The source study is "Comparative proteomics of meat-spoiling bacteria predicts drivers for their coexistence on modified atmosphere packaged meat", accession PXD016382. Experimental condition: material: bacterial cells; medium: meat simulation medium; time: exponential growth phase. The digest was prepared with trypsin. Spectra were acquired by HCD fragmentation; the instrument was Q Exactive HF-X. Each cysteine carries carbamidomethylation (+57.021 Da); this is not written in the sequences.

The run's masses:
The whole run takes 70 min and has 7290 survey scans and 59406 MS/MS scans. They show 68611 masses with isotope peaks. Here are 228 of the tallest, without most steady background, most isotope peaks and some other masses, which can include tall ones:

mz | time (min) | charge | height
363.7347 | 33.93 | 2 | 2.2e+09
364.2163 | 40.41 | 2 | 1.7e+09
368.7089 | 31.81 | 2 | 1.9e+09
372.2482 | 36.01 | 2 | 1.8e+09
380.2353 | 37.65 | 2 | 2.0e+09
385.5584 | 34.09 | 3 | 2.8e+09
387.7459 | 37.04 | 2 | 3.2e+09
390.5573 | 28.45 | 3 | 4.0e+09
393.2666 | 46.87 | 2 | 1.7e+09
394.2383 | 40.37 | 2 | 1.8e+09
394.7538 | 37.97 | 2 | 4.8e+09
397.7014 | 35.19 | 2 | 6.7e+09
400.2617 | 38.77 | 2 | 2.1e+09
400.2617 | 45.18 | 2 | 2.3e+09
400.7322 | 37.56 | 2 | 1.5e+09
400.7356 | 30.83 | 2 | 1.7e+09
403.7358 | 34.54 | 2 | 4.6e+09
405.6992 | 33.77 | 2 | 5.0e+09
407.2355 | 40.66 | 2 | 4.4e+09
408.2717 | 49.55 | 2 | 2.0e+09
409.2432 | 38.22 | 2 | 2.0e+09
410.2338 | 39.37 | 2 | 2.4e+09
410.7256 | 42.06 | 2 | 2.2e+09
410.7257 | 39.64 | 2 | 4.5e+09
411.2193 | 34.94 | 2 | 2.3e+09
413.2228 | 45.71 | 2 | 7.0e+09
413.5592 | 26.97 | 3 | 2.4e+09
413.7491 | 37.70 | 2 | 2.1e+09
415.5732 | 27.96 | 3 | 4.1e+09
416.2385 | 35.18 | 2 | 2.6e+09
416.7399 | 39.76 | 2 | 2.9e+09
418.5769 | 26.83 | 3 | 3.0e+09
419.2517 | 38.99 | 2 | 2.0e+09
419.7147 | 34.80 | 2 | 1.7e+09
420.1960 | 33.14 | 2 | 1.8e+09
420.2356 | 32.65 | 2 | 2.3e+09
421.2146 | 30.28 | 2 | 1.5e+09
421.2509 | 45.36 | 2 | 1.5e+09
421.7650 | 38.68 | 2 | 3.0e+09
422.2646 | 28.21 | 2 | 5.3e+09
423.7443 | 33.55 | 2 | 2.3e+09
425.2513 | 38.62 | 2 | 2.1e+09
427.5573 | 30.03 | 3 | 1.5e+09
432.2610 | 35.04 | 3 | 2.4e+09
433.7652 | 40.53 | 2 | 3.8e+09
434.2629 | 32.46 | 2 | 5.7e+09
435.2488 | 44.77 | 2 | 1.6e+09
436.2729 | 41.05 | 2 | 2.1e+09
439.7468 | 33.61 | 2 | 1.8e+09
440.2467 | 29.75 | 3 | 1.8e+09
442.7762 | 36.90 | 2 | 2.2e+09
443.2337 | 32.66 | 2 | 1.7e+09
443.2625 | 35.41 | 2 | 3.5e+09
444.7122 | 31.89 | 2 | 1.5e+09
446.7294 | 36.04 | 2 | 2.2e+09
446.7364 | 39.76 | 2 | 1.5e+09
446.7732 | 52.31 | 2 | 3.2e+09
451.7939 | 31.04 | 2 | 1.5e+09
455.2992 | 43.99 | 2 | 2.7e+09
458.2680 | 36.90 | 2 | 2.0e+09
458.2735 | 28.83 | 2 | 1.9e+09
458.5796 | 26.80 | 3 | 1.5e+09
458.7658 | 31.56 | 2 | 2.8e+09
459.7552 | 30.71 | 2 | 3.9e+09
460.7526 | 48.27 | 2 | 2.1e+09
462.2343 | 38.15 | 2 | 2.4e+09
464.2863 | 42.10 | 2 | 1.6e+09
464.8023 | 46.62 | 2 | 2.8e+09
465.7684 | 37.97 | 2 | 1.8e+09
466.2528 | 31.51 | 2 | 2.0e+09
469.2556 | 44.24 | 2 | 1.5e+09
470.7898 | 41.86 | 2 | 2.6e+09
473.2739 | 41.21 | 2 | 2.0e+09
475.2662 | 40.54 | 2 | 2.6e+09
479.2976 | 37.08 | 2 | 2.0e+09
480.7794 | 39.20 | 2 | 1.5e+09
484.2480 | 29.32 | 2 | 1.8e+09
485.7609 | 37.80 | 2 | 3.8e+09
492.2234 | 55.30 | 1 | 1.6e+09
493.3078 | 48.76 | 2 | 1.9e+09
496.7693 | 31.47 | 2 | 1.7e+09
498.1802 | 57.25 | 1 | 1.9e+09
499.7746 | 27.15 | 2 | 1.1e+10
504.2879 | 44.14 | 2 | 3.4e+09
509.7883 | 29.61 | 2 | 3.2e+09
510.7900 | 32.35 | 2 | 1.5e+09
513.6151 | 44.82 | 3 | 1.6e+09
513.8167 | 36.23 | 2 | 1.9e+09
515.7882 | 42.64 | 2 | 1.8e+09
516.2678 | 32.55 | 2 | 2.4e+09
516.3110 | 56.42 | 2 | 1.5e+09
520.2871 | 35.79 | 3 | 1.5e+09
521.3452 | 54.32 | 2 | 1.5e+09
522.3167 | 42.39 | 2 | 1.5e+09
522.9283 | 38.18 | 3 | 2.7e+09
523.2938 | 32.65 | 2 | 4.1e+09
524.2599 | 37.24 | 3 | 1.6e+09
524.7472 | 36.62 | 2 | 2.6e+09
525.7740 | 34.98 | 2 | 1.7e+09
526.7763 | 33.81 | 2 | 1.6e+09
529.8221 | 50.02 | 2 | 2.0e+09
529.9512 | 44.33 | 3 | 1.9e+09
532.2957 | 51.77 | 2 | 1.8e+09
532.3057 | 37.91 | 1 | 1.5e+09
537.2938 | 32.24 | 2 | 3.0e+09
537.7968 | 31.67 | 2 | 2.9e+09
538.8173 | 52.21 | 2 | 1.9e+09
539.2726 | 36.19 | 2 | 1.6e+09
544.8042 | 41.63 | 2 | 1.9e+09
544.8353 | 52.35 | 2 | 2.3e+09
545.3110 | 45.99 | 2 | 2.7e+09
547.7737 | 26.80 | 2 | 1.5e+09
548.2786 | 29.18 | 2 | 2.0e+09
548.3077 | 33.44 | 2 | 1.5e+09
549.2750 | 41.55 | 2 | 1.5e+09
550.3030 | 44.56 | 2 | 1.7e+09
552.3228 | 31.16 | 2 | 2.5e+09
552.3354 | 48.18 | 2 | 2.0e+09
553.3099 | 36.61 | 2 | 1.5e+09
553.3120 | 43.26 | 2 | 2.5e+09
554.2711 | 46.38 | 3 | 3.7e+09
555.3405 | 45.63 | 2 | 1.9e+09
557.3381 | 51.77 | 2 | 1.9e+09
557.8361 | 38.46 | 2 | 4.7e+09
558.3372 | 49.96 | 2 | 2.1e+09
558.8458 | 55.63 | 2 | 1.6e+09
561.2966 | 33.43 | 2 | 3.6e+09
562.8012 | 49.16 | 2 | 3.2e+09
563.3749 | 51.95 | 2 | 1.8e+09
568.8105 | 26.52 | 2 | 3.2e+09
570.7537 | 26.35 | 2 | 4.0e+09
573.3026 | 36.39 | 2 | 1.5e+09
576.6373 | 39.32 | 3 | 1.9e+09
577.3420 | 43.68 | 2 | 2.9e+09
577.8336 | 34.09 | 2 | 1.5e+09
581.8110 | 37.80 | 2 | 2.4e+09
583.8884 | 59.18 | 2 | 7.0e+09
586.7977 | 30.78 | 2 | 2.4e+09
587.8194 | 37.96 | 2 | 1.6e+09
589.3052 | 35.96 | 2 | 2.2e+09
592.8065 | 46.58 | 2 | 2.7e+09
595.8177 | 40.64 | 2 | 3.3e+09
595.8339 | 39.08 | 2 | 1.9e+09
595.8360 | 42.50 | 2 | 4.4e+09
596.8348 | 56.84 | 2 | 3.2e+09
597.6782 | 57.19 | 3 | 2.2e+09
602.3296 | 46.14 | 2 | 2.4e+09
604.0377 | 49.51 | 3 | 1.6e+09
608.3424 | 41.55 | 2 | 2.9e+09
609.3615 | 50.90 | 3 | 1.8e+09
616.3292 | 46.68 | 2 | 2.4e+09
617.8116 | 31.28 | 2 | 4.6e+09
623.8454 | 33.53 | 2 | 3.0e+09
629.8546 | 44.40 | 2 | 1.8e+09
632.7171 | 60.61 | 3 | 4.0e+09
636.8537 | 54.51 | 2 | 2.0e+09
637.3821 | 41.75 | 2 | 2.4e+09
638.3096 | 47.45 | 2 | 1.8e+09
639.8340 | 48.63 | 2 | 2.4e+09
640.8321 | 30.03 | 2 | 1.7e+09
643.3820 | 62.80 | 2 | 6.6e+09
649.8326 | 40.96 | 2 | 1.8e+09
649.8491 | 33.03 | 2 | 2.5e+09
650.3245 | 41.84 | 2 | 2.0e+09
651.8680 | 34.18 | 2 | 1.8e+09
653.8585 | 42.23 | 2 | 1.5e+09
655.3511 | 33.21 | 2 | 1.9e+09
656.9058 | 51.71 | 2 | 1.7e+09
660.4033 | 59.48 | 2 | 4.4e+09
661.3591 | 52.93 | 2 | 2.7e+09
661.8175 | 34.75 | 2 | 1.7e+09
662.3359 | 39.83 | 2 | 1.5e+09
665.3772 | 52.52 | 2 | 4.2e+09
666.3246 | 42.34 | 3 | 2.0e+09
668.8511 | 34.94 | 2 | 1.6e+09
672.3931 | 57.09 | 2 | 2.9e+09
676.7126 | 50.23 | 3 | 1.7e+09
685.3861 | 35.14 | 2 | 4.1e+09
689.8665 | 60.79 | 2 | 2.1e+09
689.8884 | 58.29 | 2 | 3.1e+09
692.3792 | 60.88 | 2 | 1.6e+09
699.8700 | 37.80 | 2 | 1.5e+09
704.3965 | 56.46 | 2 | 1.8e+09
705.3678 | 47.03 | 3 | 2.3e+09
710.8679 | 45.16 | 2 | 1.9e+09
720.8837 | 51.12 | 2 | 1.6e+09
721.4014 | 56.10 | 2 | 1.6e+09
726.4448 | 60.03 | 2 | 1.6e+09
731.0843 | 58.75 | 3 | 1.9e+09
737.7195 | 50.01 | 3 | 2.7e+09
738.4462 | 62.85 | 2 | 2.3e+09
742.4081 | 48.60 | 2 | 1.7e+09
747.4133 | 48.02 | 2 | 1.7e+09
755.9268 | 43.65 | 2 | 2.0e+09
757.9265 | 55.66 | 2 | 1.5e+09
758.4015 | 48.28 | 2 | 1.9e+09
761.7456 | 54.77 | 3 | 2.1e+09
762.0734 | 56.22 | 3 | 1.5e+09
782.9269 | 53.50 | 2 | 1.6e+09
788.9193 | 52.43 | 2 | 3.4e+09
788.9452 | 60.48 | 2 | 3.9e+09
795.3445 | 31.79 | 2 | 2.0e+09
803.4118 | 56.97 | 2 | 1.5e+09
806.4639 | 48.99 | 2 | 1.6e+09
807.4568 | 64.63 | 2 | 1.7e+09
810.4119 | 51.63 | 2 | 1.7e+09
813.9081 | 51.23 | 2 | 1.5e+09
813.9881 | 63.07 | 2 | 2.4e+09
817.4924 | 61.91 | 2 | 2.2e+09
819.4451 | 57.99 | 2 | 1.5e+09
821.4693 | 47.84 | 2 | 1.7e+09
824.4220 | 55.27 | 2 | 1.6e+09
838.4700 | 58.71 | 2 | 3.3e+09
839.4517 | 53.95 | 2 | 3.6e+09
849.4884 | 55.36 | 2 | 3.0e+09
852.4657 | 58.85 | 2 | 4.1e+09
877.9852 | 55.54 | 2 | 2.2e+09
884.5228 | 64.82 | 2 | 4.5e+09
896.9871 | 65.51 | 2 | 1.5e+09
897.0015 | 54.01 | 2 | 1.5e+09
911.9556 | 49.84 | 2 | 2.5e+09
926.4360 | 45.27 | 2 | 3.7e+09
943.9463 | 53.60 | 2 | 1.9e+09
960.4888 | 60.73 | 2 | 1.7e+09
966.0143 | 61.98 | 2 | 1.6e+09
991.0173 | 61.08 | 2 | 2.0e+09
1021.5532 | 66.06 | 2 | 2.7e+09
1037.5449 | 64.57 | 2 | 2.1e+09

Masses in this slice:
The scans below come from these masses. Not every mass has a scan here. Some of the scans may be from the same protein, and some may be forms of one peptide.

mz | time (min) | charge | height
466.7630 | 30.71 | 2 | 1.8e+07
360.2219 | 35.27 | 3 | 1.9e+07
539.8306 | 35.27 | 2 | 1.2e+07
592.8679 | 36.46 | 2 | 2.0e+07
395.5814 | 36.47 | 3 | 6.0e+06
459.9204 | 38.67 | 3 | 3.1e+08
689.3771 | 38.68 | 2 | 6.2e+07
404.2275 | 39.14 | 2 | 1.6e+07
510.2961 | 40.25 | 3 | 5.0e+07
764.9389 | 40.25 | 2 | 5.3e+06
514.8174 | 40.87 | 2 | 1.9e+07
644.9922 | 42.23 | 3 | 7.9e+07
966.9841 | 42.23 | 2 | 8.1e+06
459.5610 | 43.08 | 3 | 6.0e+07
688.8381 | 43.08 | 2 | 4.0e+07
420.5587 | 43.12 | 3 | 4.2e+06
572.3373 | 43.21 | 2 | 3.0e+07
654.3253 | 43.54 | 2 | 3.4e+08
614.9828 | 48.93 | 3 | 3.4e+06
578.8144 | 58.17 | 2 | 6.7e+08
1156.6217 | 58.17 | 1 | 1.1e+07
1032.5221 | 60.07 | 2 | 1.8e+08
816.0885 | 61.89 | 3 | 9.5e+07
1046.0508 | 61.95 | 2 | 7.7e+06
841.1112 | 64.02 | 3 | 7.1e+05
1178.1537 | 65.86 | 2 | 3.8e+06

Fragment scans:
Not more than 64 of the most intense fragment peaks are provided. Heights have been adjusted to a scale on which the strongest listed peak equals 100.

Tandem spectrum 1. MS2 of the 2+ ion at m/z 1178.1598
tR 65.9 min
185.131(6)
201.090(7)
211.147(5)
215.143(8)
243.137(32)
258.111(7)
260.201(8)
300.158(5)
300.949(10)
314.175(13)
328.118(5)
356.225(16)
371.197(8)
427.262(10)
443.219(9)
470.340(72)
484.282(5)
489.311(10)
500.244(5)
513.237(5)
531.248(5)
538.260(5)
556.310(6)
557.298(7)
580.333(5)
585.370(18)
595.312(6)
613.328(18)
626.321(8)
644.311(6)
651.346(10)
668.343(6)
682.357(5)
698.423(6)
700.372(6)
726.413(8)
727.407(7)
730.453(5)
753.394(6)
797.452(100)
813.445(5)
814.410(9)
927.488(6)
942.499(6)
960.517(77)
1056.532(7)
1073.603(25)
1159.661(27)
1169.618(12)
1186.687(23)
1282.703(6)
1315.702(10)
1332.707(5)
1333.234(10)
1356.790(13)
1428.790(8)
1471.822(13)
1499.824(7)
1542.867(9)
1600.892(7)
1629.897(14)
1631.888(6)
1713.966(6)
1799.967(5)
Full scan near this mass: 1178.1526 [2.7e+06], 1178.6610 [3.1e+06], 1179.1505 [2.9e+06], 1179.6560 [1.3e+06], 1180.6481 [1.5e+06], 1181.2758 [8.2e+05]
What it could be: {"LEIAEGLSADGLLIYPDDPLLK": "99%"}
Peak assignments: y7 797.45 | y8 960.52 | y4 470.34 | b2 243.14 | y9 1073.60 | y10 1186.69 | b6 613.33 | y5 585.37 | b3 356.23 | y15 1629.90 | y13 1471.82 | y12 1356.79 | EIA internal 314.18 | b12 1169.62 | b4 427.26 | PDDPLL internal 651.35 | y14 1542.87 | EIAE internal 443.22 | a2 215.14 | b7 726.41 | IAEG internal 371.20 | y2 260.20 | b11 1056.53 | AEG internal 258.11 | AE internal 201.09 | y13-H2O^2 727.41 | a7 698.42 | b5 556.31 | y8-H2O 942.50 | b6-H2O 595.31 | b13 1282.70 | IA internal 185.13 | PDDPL internal 538.26 | PDD internal 328.12 | PL internal 211.15 | b8 813.45 | EGL internal 300.16

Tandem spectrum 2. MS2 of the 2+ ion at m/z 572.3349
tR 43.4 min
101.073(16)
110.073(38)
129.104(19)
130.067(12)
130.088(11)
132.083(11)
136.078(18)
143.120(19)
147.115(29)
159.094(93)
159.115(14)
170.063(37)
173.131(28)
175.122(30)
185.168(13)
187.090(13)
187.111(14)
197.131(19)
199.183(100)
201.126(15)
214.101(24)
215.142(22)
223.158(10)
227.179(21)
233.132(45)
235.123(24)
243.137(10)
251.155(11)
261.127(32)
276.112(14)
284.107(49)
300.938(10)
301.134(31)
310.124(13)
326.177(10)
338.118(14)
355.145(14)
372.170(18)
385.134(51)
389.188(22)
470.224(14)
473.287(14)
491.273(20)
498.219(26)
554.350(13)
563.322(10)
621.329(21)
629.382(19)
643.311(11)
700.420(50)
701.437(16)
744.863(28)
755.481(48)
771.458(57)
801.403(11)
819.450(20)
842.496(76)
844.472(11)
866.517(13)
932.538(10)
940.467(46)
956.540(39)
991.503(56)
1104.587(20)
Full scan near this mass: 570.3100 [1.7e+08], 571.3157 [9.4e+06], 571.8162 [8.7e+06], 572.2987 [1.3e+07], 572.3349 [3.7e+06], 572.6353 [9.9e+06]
What it could be: no reliable match

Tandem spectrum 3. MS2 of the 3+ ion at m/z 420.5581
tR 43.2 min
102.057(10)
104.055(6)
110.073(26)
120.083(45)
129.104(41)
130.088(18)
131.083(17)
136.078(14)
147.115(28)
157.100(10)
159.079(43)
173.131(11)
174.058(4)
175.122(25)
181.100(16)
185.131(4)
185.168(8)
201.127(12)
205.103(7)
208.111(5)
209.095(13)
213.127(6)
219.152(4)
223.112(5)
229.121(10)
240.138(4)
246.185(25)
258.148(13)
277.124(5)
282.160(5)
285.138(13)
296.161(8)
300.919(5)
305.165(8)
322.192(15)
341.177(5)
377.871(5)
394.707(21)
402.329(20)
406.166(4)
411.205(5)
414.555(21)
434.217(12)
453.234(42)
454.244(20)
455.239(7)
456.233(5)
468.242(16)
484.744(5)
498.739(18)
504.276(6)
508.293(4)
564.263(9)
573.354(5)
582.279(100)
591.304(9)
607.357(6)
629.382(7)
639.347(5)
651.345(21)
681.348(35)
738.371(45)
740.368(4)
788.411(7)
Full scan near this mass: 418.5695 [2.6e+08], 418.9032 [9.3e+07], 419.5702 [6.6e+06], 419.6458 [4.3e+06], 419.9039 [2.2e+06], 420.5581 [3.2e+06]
What it could be: {"QPVFHFEEVK": "99%"}
Peak assignments: immonium F 120.08 | y1-H2O 129.10 | y1 147.12 | immonium H 110.07 | y2 246.19 | y5 651.35 | prec-H2O^3 414.56 | y6^2 394.71 | b8-H2O^2 498.74 | y1-NH3 130.09 | y7^2 468.24 | b2-NH3 209.10 | b7-H2O^2 434.22 | immonium E 102.06 | b5-H2O^2 296.16 | b5^2 305.17 | b4-NH3 455.24 | y6 788.41 | y4 504.28 | b2-H2O 208.11 | y9^3 377.87 | FEE internal 406.17

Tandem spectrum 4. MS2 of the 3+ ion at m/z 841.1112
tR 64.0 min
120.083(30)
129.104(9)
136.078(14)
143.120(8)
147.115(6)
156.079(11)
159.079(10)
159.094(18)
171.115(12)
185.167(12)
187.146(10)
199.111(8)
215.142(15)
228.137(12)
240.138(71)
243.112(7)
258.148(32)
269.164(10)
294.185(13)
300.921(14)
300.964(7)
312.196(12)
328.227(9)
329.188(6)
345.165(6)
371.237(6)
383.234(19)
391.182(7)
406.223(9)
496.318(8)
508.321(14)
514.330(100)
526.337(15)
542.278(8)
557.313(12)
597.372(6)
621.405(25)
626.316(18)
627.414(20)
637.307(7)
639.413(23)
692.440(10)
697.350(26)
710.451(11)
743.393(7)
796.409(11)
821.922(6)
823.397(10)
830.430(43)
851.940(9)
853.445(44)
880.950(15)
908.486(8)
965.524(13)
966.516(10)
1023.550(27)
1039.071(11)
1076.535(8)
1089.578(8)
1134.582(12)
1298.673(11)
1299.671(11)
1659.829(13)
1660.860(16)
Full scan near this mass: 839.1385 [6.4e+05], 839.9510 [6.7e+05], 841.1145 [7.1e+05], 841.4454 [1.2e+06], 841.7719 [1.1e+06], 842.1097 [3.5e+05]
What it could be: {"GTVLGFWTPTYFQGIGVAGYHLH": "99%"}
Peak assignments: b3-H2O 240.14 | y8 853.45 | y15^2 830.43 | b3 258.15 | immonium F 120.08 | y10 1023.55 | y6 697.35 | y5 626.32 | immonium W 159.09 | y16^2 880.95 | immonium Y 136.08 | y15 1659.83 | b6-H2O 557.31 | LG internal 171.12 | y11-NH3 1134.58 | GIG internal 228.14 | y12 iso1 1299.67 | y1 156.08 | y7 796.41 | y12 1298.67 | y9 966.52 | y2 269.16 | b2 159.08 | y3 406.22 | LG-CO internal 143.12 | TP internal 199.11 | PTYFQ internal 637.31 | b7-H2O 743.39 | GFW internal 391.18 | b4 371.24 | y15-NH3^2 821.92

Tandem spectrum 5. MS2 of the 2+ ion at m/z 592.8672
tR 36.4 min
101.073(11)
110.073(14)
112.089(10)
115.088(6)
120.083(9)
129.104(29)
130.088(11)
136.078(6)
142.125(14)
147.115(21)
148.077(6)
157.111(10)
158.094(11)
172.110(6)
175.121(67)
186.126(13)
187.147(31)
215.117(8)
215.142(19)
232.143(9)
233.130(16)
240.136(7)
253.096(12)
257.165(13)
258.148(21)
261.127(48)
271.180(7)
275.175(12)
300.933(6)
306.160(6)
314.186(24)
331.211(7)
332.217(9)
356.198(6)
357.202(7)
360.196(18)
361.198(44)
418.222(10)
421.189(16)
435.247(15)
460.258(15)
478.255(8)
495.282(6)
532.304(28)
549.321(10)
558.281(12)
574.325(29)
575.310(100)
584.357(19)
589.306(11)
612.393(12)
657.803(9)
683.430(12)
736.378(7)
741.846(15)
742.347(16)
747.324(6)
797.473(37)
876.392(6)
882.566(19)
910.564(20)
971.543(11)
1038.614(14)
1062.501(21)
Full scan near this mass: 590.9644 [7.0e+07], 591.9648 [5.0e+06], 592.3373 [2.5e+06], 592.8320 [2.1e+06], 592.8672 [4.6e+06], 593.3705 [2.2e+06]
What it could be: {"RLGVSVANIQK": "99%"}
Peak assignments: b8 797.47 | y1-H2O 129.10 | y2-NH3 258.15 | y1 147.12 | b9 910.56 | a9 882.57 | prec-NH3^2 584.36 | b10 1038.61 | b5^2 257.17 | b6 612.39 | y2 275.18 | b7 683.43 | immonium Q 101.07 | y1-NH3 130.09 | immonium R-NH3 112.09

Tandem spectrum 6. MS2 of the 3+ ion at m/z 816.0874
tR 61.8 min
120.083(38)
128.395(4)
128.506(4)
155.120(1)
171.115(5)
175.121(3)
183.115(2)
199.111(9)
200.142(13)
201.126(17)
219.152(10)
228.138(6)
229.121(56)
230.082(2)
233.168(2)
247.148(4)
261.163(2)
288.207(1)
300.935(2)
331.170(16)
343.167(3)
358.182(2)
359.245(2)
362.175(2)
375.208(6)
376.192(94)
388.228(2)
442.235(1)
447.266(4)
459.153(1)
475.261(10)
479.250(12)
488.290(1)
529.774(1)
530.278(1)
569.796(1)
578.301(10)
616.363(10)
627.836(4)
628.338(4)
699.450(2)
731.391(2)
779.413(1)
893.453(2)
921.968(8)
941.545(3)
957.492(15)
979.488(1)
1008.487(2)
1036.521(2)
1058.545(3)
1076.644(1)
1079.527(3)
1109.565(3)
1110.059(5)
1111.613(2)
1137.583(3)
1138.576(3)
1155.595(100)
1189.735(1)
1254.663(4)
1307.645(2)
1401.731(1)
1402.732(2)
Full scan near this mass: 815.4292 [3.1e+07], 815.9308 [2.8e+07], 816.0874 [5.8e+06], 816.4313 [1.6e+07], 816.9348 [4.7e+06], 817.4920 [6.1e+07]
What it could be: {"NLFLDPYFKDIADNYQEALR isolated at M+1": "95%", "N[Deamidated]LFLDPYFKDIADNYQEALR": "5%"}
The 1 Da shift has two readings: isotope or deamidation.
Peak assignments (first sequence): immonium F 120.08 | a2 200.14 | y15^2 921.97 | b3 375.21 | b2 228.14 | y18^2 iso1 1110.06 | y9 1079.53 | y1 175.12 | y18^2 1109.57 | y11 1307.65 | y7 893.45 | b3-NH3 358.18 | y3 359.25 | y8 1008.49 | b16^2 979.49 | b4 488.29 | y2 288.21 | y6 779.41

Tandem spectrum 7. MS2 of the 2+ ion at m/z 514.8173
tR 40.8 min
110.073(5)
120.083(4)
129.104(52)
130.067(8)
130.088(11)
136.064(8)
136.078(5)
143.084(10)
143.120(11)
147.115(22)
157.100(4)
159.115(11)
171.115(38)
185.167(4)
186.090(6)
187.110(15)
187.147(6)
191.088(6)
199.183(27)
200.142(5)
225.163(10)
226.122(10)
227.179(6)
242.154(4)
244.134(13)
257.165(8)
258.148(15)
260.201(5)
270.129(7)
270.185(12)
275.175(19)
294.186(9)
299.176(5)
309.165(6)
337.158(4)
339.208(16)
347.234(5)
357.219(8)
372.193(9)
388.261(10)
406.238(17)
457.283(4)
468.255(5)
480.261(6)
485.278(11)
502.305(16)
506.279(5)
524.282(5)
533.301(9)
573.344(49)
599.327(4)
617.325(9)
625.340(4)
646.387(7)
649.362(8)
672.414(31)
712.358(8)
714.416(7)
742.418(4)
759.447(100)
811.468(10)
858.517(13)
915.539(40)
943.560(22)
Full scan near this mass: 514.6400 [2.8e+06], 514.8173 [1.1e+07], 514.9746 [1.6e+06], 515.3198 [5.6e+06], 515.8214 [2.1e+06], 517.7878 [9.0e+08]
What it could be: {"LGVSVANIQK": "99%"}
Peak assignments: y7 759.45 | y1-H2O 129.10 | y5 573.34 | y9 915.54 | b2 171.12 | y6 672.41 | y1 147.12 | y2 275.18 | y4 502.31 | b4-H2O 339.21 | VS internal 187.11 | y2-NH3 258.15 | GVS internal 244.13 | y8 858.52 | b3 270.19 | y1-NH3 130.09 | VS-CO internal 159.12 | y4-NH3 485.28 | a2 143.12 | GVS-H2O internal 226.12 | y3 388.26 | SVAN internal 372.19 | b4 357.22 | y2-H2O 257.17 | AN internal 186.09 | ANI internal 299.18 | IQ internal 242.15 | GV internal 157.10 | y7-NH3 742.42

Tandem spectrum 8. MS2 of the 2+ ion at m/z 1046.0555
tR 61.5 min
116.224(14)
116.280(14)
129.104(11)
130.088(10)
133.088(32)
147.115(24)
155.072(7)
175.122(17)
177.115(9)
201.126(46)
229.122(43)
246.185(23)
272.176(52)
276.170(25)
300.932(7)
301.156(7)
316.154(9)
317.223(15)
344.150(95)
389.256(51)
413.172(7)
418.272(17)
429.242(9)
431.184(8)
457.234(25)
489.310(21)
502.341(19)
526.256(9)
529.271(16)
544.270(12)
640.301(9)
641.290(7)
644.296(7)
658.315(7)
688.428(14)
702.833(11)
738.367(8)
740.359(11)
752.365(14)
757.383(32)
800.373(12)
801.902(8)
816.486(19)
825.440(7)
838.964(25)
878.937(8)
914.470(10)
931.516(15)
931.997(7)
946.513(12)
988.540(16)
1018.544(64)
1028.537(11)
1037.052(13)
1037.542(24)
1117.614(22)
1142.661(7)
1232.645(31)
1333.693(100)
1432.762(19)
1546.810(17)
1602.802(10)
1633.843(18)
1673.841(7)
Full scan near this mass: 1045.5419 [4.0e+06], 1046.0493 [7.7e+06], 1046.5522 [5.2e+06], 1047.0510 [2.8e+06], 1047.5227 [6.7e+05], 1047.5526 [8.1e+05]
What it could be: {"DIADNYQEALRDVVATAVK": "98%"}
Peak assignments: a2 201.13 | b2 229.12 | y15^2 838.96 | prec-NH3^2 1037.54 | y1 147.12 | y2 246.19 | y5 489.31 | y4 418.27 | y18^2 988.54 | y3 317.22 | b13^2 752.37 | prec-H2O^2 1037.05 | y1-H2O 129.10 | b12^2 702.83 | y1-NH3 130.09 | b14 1602.80 | b14^2 801.90 | b16-H2O^2 878.94 | b15 1673.84 | y17^2 932.00
Probable co-eluting peptide: DIDLSNVTDVSDQWILTR [z=2] - y1 175.12 | y2 276.17 | b3 344.15 | y3 389.26 | b4 457.23 | y4 502.34 | b5 544.27 | b6 658.32 | y5 688.43 | b7 757.38 | y6 816.49 | y7 931.52 | y8 1018.54 | y9 1117.61 | y10 1232.65 | y11 1333.69 | y12 1432.76 | y13 1546.81 | y14 1633.84

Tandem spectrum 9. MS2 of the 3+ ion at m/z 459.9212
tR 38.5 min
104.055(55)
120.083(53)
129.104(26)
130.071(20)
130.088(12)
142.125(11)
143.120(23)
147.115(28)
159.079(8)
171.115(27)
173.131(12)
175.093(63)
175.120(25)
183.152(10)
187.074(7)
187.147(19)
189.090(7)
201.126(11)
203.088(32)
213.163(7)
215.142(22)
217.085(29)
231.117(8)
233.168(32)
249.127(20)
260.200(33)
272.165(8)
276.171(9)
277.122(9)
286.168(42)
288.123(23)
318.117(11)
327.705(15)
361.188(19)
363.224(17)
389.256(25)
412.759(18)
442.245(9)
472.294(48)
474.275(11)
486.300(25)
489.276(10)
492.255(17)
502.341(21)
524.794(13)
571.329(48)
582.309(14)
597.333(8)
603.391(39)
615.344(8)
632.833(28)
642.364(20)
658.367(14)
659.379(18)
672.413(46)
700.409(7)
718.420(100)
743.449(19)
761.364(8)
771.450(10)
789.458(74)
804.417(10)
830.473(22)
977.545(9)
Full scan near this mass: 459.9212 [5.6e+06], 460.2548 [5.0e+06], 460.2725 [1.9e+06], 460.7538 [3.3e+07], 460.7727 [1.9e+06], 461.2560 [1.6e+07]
What it could be: {"ITDAFSKEPELK": "99%"}
Peak assignments: immonium F 120.08 | y2 260.20 | y11^2 632.83 | y1 147.12 | y1-H2O 129.10 | y4 486.30 | TDA internal 288.12 | y7 830.47 | b2 215.14 | a2 187.15 | FSKE internal 492.26 | y10^2 582.31 | y9^2 524.79 | y1-NH3 130.09 | y8^2 489.28 | y8 977.55 | y5-H2O 597.33 | y5 615.34
Probable co-eluting peptide: MADTLITR [z=2] - y1 175.12 | b2 203.09 | y2 276.17 | b3 318.12 | y3 389.26 | y4 502.34 | y5 603.39 | y6 718.42 | y7 789.46

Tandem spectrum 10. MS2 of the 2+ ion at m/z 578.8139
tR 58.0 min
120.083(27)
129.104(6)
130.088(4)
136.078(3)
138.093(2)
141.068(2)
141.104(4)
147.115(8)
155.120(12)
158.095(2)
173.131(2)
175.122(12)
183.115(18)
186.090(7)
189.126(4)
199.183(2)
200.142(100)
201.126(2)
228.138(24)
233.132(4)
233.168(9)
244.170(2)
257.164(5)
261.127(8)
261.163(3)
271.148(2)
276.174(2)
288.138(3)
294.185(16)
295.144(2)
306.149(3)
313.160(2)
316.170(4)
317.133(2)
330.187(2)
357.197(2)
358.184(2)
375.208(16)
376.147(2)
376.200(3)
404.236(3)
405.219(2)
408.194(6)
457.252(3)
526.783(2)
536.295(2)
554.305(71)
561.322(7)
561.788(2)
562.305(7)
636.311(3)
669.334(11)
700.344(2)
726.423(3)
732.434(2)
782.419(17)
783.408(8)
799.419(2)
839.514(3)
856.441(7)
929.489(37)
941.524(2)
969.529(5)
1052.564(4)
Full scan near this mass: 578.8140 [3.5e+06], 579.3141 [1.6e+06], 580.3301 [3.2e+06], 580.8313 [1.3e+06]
What it could be: {"NLFLDPYFK": "99%"}
Peak assignments: a2 200.14 | y4 554.31 | y7 929.49 | immonium F 120.08 | b2 228.14 | y6 782.42 | b3 375.21 | y2 294.19 | y5 669.33 | LF-CO internal 233.17 | PY internal 261.13 | y1 147.12 | y1-H2O 129.10 | y1-NH3 130.09 | PY-CO internal 233.13 | LF internal 261.16 | y3 457.25 | immonium Y 136.08 | b3-NH3 358.18 | y2-H2O 276.17 | b3-H2O 357.20 | y4-H2O 536.30

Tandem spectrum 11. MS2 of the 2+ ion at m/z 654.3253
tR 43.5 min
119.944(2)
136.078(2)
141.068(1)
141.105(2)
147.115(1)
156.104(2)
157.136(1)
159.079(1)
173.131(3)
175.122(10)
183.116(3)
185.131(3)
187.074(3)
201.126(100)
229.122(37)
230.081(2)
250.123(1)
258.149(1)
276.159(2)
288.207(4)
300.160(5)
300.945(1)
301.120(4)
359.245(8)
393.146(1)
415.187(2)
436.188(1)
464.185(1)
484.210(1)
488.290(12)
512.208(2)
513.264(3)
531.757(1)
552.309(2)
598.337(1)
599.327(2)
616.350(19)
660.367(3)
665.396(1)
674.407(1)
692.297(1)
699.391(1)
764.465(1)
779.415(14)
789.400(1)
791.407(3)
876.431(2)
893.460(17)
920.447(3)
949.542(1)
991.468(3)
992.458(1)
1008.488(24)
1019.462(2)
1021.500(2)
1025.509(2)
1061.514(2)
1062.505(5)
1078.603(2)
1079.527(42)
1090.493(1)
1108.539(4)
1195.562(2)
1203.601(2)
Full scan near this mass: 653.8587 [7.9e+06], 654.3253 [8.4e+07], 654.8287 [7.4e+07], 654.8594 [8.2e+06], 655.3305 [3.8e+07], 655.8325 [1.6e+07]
What it could be: {"DIADNYQEALR": "99%"}
Peak assignments: a2 201.13 | y9 1079.53 | b2 229.12 | y8 1008.49 | y5 616.35 | y7 893.46 | y6 779.42 | y4 488.29 | y1 175.12 | y3 359.25 | b3 300.16 | y9-NH3 1062.51 | y2 288.21 | ADN internal 301.12 | AD internal 187.07 | IA internal 185.13 | y8-NH3 991.47 | y7-NH3 876.43 | y5-NH3 599.33 | b5-NH3 512.21 | b4 415.19 | y9-H2O 1061.51 | immonium Y 136.08 | DN internal 230.08 | AD-CO internal 159.08 | IA-CO internal 157.14 | ADNY internal 464.19 | DNY internal 393.15 | y9-NH3^2 531.76 | y5-H2O 598.34 | b6 692.30
Probable co-eluting peptide: LSSTEMAELAEK [z=2] - y1 147.12 | y2 276.16 | y6 660.37 | y7 791.41 | y8 920.45 | y9 1021.50 | y10 1108.54 | y11 1195.56

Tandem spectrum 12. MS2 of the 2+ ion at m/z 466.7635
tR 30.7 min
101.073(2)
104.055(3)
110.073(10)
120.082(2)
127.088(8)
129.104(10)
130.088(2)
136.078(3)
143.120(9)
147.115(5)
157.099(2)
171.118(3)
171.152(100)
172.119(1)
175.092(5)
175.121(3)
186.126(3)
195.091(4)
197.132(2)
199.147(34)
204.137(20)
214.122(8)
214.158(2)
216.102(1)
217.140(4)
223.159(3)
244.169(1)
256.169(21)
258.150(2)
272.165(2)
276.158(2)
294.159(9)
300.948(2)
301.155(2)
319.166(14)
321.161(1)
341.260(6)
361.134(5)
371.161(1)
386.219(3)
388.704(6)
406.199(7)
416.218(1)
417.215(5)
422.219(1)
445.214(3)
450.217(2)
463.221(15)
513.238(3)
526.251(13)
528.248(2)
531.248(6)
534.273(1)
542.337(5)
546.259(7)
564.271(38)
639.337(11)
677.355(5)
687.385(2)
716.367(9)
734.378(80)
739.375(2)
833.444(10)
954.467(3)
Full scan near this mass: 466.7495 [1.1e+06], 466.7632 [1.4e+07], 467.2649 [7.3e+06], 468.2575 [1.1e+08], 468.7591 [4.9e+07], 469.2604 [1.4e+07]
What it could be: {"VVGITGSN[Deamidated]GK": "99%"}
Peak assignments: a2 171.15 | y8 734.38 | y6 564.27 | b2 199.15 | b3 256.17 | y2 204.14 | y5 463.22 | y3 319.17 | y9 833.44 | y1-H2O 129.10 | y8-H2O 716.37 | y6-H2O 546.26 | y4 406.20 | y1 147.12 | y7 677.36 | y2-H2O 186.13 | y5-H2O 445.21 | y1-NH3 130.09 | y3-H2O 301.16 | GIT internal 272.17 | VG internal 157.10

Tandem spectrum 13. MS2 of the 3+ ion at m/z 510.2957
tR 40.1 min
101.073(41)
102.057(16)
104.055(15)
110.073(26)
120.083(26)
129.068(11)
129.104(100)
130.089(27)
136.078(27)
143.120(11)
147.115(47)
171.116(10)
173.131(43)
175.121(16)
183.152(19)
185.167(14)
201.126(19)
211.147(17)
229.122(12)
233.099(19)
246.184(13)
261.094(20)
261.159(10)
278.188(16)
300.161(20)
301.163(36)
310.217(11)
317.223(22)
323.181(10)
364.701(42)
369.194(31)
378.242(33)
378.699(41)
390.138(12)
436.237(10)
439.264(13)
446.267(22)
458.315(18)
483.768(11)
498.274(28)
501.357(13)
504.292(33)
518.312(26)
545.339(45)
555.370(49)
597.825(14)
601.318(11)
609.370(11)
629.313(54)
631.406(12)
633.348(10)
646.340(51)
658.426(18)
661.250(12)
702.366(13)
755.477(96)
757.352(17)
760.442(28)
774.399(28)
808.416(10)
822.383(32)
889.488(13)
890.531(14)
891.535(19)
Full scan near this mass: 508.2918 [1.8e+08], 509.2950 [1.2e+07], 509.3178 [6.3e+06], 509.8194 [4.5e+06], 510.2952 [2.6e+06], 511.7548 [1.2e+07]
What it could be: {"QTRPYQPLVEAVK": "99%"}
Peak assignments: y1-H2O 129.10 | y7 755.48 | b5-NH3 629.31 | b5 646.34 | y1 147.12 | y5 545.34 | b6-H2O^2 378.70 | a1 101.07 | prec-H2O^3 504.29 | y7^2 378.24 | b3-NH3 369.19 | b6 774.40 | immonium Y 136.08 | y1-NH3 130.09 | y4 446.27 | y3 317.22 | VEA internal 300.16 | PL-CO internal 183.15 | VE-CO internal 201.13 | y6 658.43 | PL internal 211.15 | immonium E 102.06 | b10-H2O^2 597.83 | y2 246.18 | PLVE internal 439.26 | VE internal 229.12 | b8-H2O^2 483.77 | AV-CO internal 143.12 | PLV internal 310.22 | PLVEAV internal 609.37 | AV internal 171.12 | b11-H2O^2 633.35

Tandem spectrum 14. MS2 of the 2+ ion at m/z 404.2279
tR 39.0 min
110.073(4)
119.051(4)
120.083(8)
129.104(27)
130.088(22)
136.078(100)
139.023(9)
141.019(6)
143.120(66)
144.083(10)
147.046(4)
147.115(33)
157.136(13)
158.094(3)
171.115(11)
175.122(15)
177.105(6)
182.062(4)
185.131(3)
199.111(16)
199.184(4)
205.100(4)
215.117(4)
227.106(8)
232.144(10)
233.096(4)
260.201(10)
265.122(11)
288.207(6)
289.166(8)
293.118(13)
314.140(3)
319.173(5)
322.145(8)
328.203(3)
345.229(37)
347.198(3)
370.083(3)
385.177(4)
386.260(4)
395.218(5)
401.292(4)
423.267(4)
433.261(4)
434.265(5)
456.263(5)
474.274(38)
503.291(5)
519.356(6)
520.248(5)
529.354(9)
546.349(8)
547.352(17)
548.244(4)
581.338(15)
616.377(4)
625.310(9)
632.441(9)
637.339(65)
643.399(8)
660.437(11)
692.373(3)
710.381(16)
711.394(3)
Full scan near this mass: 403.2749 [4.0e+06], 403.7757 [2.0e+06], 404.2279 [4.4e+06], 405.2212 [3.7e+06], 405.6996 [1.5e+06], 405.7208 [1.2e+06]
What it could be: {"GLYEIGR": "85%", "something unlisted": "15%"}
Peak assignments: immonium Y 136.08 | a2 143.12 | y5 637.34 | y4 474.27 | y3 345.23 | y1 175.12 | YE internal 293.12 | YE-CO internal 265.12 | b2 171.12 | y2 232.14 | y5^2 319.17 | prec-H2O^2 395.22 | y4-H2O 456.26 | y2-NH3 215.12 | y1-NH3 158.09 | y3-NH3 328.20

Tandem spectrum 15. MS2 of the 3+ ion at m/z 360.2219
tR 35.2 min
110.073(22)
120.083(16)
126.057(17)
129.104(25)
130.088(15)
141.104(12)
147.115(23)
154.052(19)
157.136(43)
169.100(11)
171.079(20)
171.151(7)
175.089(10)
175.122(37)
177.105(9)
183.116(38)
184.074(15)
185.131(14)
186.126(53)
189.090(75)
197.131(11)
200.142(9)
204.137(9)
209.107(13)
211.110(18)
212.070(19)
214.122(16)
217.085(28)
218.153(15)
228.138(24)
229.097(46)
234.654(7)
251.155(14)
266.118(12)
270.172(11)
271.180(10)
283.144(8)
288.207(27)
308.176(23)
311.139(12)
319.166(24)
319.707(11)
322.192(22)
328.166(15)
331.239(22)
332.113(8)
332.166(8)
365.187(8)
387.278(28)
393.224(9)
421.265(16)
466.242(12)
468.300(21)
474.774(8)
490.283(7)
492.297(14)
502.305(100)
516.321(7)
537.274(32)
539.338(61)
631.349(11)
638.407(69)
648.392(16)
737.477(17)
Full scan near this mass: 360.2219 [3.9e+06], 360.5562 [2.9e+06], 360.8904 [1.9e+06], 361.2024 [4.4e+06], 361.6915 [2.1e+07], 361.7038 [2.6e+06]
What it could be: {"LNNVVAHLAK": "99%"}
Peak assignments: y6 638.41 | y5 539.34 | y1-H2O 129.10 | b2 228.14 | VAH internal 308.18 | y1 147.12 | y3 331.24 | AHL internal 322.19 | immonium H 110.07 | y4 468.30 | b2-NH3 211.11 | y7 737.48 | VAHL internal 421.27 | NNV internal 328.17 | y1-NH3 130.09 | y2 218.15 | y5^2 270.17 | y6^2 319.71 | a2 200.14 | y9-NH3^2 474.77 | y4^2 234.65

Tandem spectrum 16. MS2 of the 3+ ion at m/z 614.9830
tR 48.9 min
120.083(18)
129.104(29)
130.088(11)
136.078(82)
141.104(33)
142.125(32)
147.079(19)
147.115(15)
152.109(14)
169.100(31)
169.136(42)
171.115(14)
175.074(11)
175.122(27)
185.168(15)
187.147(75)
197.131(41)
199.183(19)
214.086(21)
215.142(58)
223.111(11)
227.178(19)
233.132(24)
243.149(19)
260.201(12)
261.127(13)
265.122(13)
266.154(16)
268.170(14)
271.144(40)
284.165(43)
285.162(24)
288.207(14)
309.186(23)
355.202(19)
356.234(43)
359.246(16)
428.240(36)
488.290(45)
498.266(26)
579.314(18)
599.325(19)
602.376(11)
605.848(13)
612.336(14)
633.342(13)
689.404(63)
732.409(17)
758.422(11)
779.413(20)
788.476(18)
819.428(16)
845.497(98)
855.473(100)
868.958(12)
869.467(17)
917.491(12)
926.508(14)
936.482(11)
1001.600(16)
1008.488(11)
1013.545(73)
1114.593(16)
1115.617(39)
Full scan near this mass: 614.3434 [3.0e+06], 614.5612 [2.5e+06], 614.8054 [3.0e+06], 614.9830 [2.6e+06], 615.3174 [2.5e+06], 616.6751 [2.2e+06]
Relative to scan 11, this peptide measures about 535.29 Da heavier. Shared peaks include scan 11's y1, y2, y3, y4, y6 and y8.
What it could be: {"PYFKDIADNYQEALR": "90%"}
Peak assignments: immonium Y 136.08 | y4 488.29 | y1 175.12 | a2 233.13 | y6 779.41 | y5-NH3 599.33 | immonium F 120.08 | y3 359.25 | y2 288.21 | b2 261.13 | y8 1008.49

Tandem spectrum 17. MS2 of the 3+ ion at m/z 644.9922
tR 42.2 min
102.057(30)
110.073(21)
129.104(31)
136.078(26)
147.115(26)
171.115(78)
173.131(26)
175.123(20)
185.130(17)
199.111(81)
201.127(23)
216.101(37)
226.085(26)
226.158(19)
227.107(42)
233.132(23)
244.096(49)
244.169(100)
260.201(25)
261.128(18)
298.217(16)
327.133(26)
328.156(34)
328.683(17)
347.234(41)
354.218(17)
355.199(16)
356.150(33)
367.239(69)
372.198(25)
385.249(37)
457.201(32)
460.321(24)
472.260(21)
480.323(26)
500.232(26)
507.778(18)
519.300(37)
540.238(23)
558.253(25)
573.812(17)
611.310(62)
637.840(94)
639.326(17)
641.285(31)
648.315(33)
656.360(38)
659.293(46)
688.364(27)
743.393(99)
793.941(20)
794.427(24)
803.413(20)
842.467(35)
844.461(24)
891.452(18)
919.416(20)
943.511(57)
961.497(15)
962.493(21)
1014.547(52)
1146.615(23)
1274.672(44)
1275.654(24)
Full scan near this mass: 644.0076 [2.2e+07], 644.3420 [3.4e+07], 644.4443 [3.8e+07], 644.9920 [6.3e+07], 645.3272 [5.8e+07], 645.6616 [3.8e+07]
What it could be: {"TPEETTPYATVSHFQPK": "98%"}
Peak assignments: y2 244.17 | y6 743.39 | y11^2 637.84 | b2 199.11 | a2 171.12 | y16^3 611.31 | y8 943.51 | y9 1014.55 | b6 659.29 | y11 1274.67 | PE internal 227.11 | y5 656.36 | y4 519.30 | y7 842.47 | b3 328.16 | PEE internal 356.15 | b4 457.20 | b6-H2O 641.29 | y1-H2O 129.10 | immonium E 102.06 | y12^2 688.36 | immonium Y 136.08 | SHFQ internal 500.23 | y1 147.12 | TV-CO internal 173.13 | y6^2 372.20 | b5 558.25 | TV internal 201.13 | b5-H2O 540.24 | PY-CO internal 233.13 | y8^2 472.26 | immonium H 110.07 | b8 919.42 | y14^2 803.41 | y2-H2O 226.16 | PY internal 261.13 | y9^2 507.78 | y3-H2O 354.22 | y5^2 328.68 | y3-NH3 355.20

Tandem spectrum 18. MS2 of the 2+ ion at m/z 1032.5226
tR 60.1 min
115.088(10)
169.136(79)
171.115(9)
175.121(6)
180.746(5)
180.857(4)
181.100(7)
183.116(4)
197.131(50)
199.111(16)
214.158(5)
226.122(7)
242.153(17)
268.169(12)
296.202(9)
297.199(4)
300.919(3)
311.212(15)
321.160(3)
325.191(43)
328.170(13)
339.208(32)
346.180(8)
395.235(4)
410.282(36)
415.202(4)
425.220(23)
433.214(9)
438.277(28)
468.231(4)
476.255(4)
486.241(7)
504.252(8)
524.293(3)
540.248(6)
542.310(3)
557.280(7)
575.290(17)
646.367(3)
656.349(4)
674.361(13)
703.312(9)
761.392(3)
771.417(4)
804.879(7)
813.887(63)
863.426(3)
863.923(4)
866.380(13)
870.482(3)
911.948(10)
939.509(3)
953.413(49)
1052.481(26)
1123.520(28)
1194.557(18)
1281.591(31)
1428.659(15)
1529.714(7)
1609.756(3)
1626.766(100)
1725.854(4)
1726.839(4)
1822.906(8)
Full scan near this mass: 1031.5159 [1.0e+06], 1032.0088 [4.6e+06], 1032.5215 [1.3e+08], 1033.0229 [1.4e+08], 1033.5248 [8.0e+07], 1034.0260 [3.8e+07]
What it could be: {"AGIPVPTFSAAVSYYDSYR": "99%"}
Peak assignments: y14 1626.77 | PV-CO internal 169.14 | y14^2 813.89 | PV internal 197.13 | y7 953.41 | a5 410.28 | b4 339.21 | y11 1281.59 | b5 438.28 | y9 1123.52 | y8 1052.48 | y3 425.22 | y10 1194.56 | b3 242.15 | PTFSAA internal 575.29 | PT internal 199.11 | y12 1428.66 | a4 311.21 | PTF-H2O internal 328.17 | y6 866.38 | GIP internal 268.17 | y16^2 911.95 | y5 703.31 | PTFS internal 433.21 | GI internal 171.12 | PTFSA internal 504.25 | PTF internal 346.18 | y14-H2O^2 804.88 | y13 1529.71 | PT-H2O internal 181.10 | y1 175.12 | y4 540.25 | a3 214.16 | y15^2 iso1 863.92 | PVPT internal 395.24 | b9 870.48 | y2-NH3 321.16 | y15^2 863.43

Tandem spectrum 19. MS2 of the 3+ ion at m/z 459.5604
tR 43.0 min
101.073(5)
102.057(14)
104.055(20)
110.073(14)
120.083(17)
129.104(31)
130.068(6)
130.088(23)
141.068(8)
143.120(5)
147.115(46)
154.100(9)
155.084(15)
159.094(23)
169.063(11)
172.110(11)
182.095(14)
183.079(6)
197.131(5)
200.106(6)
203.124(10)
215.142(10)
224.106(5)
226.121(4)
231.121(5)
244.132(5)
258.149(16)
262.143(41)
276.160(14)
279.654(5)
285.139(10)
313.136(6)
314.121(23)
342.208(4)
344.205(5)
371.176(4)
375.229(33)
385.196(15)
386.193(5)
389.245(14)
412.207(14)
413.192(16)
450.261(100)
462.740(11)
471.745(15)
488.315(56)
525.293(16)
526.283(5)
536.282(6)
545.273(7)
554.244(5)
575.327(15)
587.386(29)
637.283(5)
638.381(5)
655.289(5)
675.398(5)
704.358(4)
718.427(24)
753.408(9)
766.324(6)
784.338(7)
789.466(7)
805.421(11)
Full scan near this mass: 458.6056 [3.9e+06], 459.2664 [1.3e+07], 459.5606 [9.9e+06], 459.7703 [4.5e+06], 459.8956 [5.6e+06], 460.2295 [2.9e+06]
What it could be: {"EGTFHTEWLEK": "99%"}
Peak assignments: y1 147.12 | y1-H2O 129.10 | y1-NH3 130.09 | immonium W 159.09 | immonium F 120.08 | y2-H2O 258.15 | y7^2 471.75 | y4 575.33 | y2 276.16 | y3 389.25 | a1 102.06 | immonium H 110.07 | y6 805.42 | y7-H2O^2 462.74 | b2-H2O 169.06 | b7-H2O 784.34 | y2-NH3^2 130.07 | y4-NH3^2 279.65 | b5-H2O 554.24 | b6-H2O 655.29
Probable co-eluting peptide: QAMVLLDK [z=2] - b2 200.11 | y2 262.14 | y3 375.23 | y4 488.32 | y5 587.39 | y6 718.43 | y7 789.47

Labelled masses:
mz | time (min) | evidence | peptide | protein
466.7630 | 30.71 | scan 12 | VVGITGSN[Deamidated]GK | murF
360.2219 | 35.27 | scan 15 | LNNVVAHLAK | murF
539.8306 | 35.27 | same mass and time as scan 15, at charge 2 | LNNVVAHLAK | murF
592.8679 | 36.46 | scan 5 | RLGVSVANIQK | murF
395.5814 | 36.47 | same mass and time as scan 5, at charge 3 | RLGVSVANIQK | murF
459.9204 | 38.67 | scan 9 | ITDAFSKEPELK | gndA
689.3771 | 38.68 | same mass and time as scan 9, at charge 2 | ITDAFSKEPELK | gndA
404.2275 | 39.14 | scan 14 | GLYEIGR | murF
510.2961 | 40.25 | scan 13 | QTRPYQPLVEAVK | budA
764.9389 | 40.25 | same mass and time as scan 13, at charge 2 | QTRPYQPLVEAVK | budA
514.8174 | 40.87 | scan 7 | LGVSVANIQK | murF
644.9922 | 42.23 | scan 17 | TPEETTPYATVSHFQPK | budA
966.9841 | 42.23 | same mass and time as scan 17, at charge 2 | TPEETTPYATVSHFQPK | budA
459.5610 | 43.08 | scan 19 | EGTFHTEWLEK | gndA
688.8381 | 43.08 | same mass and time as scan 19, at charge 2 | EGTFHTEWLEK | gndA
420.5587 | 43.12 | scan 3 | QPVFHFEEVK | budA
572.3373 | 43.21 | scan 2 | no label | -
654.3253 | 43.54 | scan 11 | DIADNYQEALR | gndA
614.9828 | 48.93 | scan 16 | PYFKDIADNYQEALR | gndA
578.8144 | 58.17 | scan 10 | NLFLDPYFK | gndA
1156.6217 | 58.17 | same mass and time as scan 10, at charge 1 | NLFLDPYFK | gndA
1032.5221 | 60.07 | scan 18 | AGIPVPTFSAAVSYYDSYR | gndA
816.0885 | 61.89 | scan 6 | NLFLDPYFKDIADNYQEALR isolated at M+1 | gndA
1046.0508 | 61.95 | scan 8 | DIADNYQEALRDVVATAVK | gndA
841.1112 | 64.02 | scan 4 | GTVLGFWTPTYFQGIGVAGYHLH | budA
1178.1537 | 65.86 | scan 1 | LEIAEGLSADGLLIYPDDPLLK | murF

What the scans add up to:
- Scans 1, 5, 7, 12, 14 and 15: 6 peptides of UDP-N-acetylmuramoyl-tripeptide--D-alanyl-D-alanine ligase (murF, A0A291C1D6). These scans cover residues 105-114, 206-227, 295-312 and 444-453 of its 453 residues.
- Scans 3, 4, 13 and 17: 4 peptides of Alpha-acetolactate decarboxylase (budA, A0A1D2KW41). These scans cover residues 70-86, 135-147 and 149-181 of its 240 residues.
- Scans 6, 8, 9, 10, 11, 16, 18 and 19: 8 peptides of 6-phosphogluconate dehydrogenase, decarboxylating (gndA, A0A1D2LDY5). These scans cover residues 376-434 and 461-471 of its 471 residues.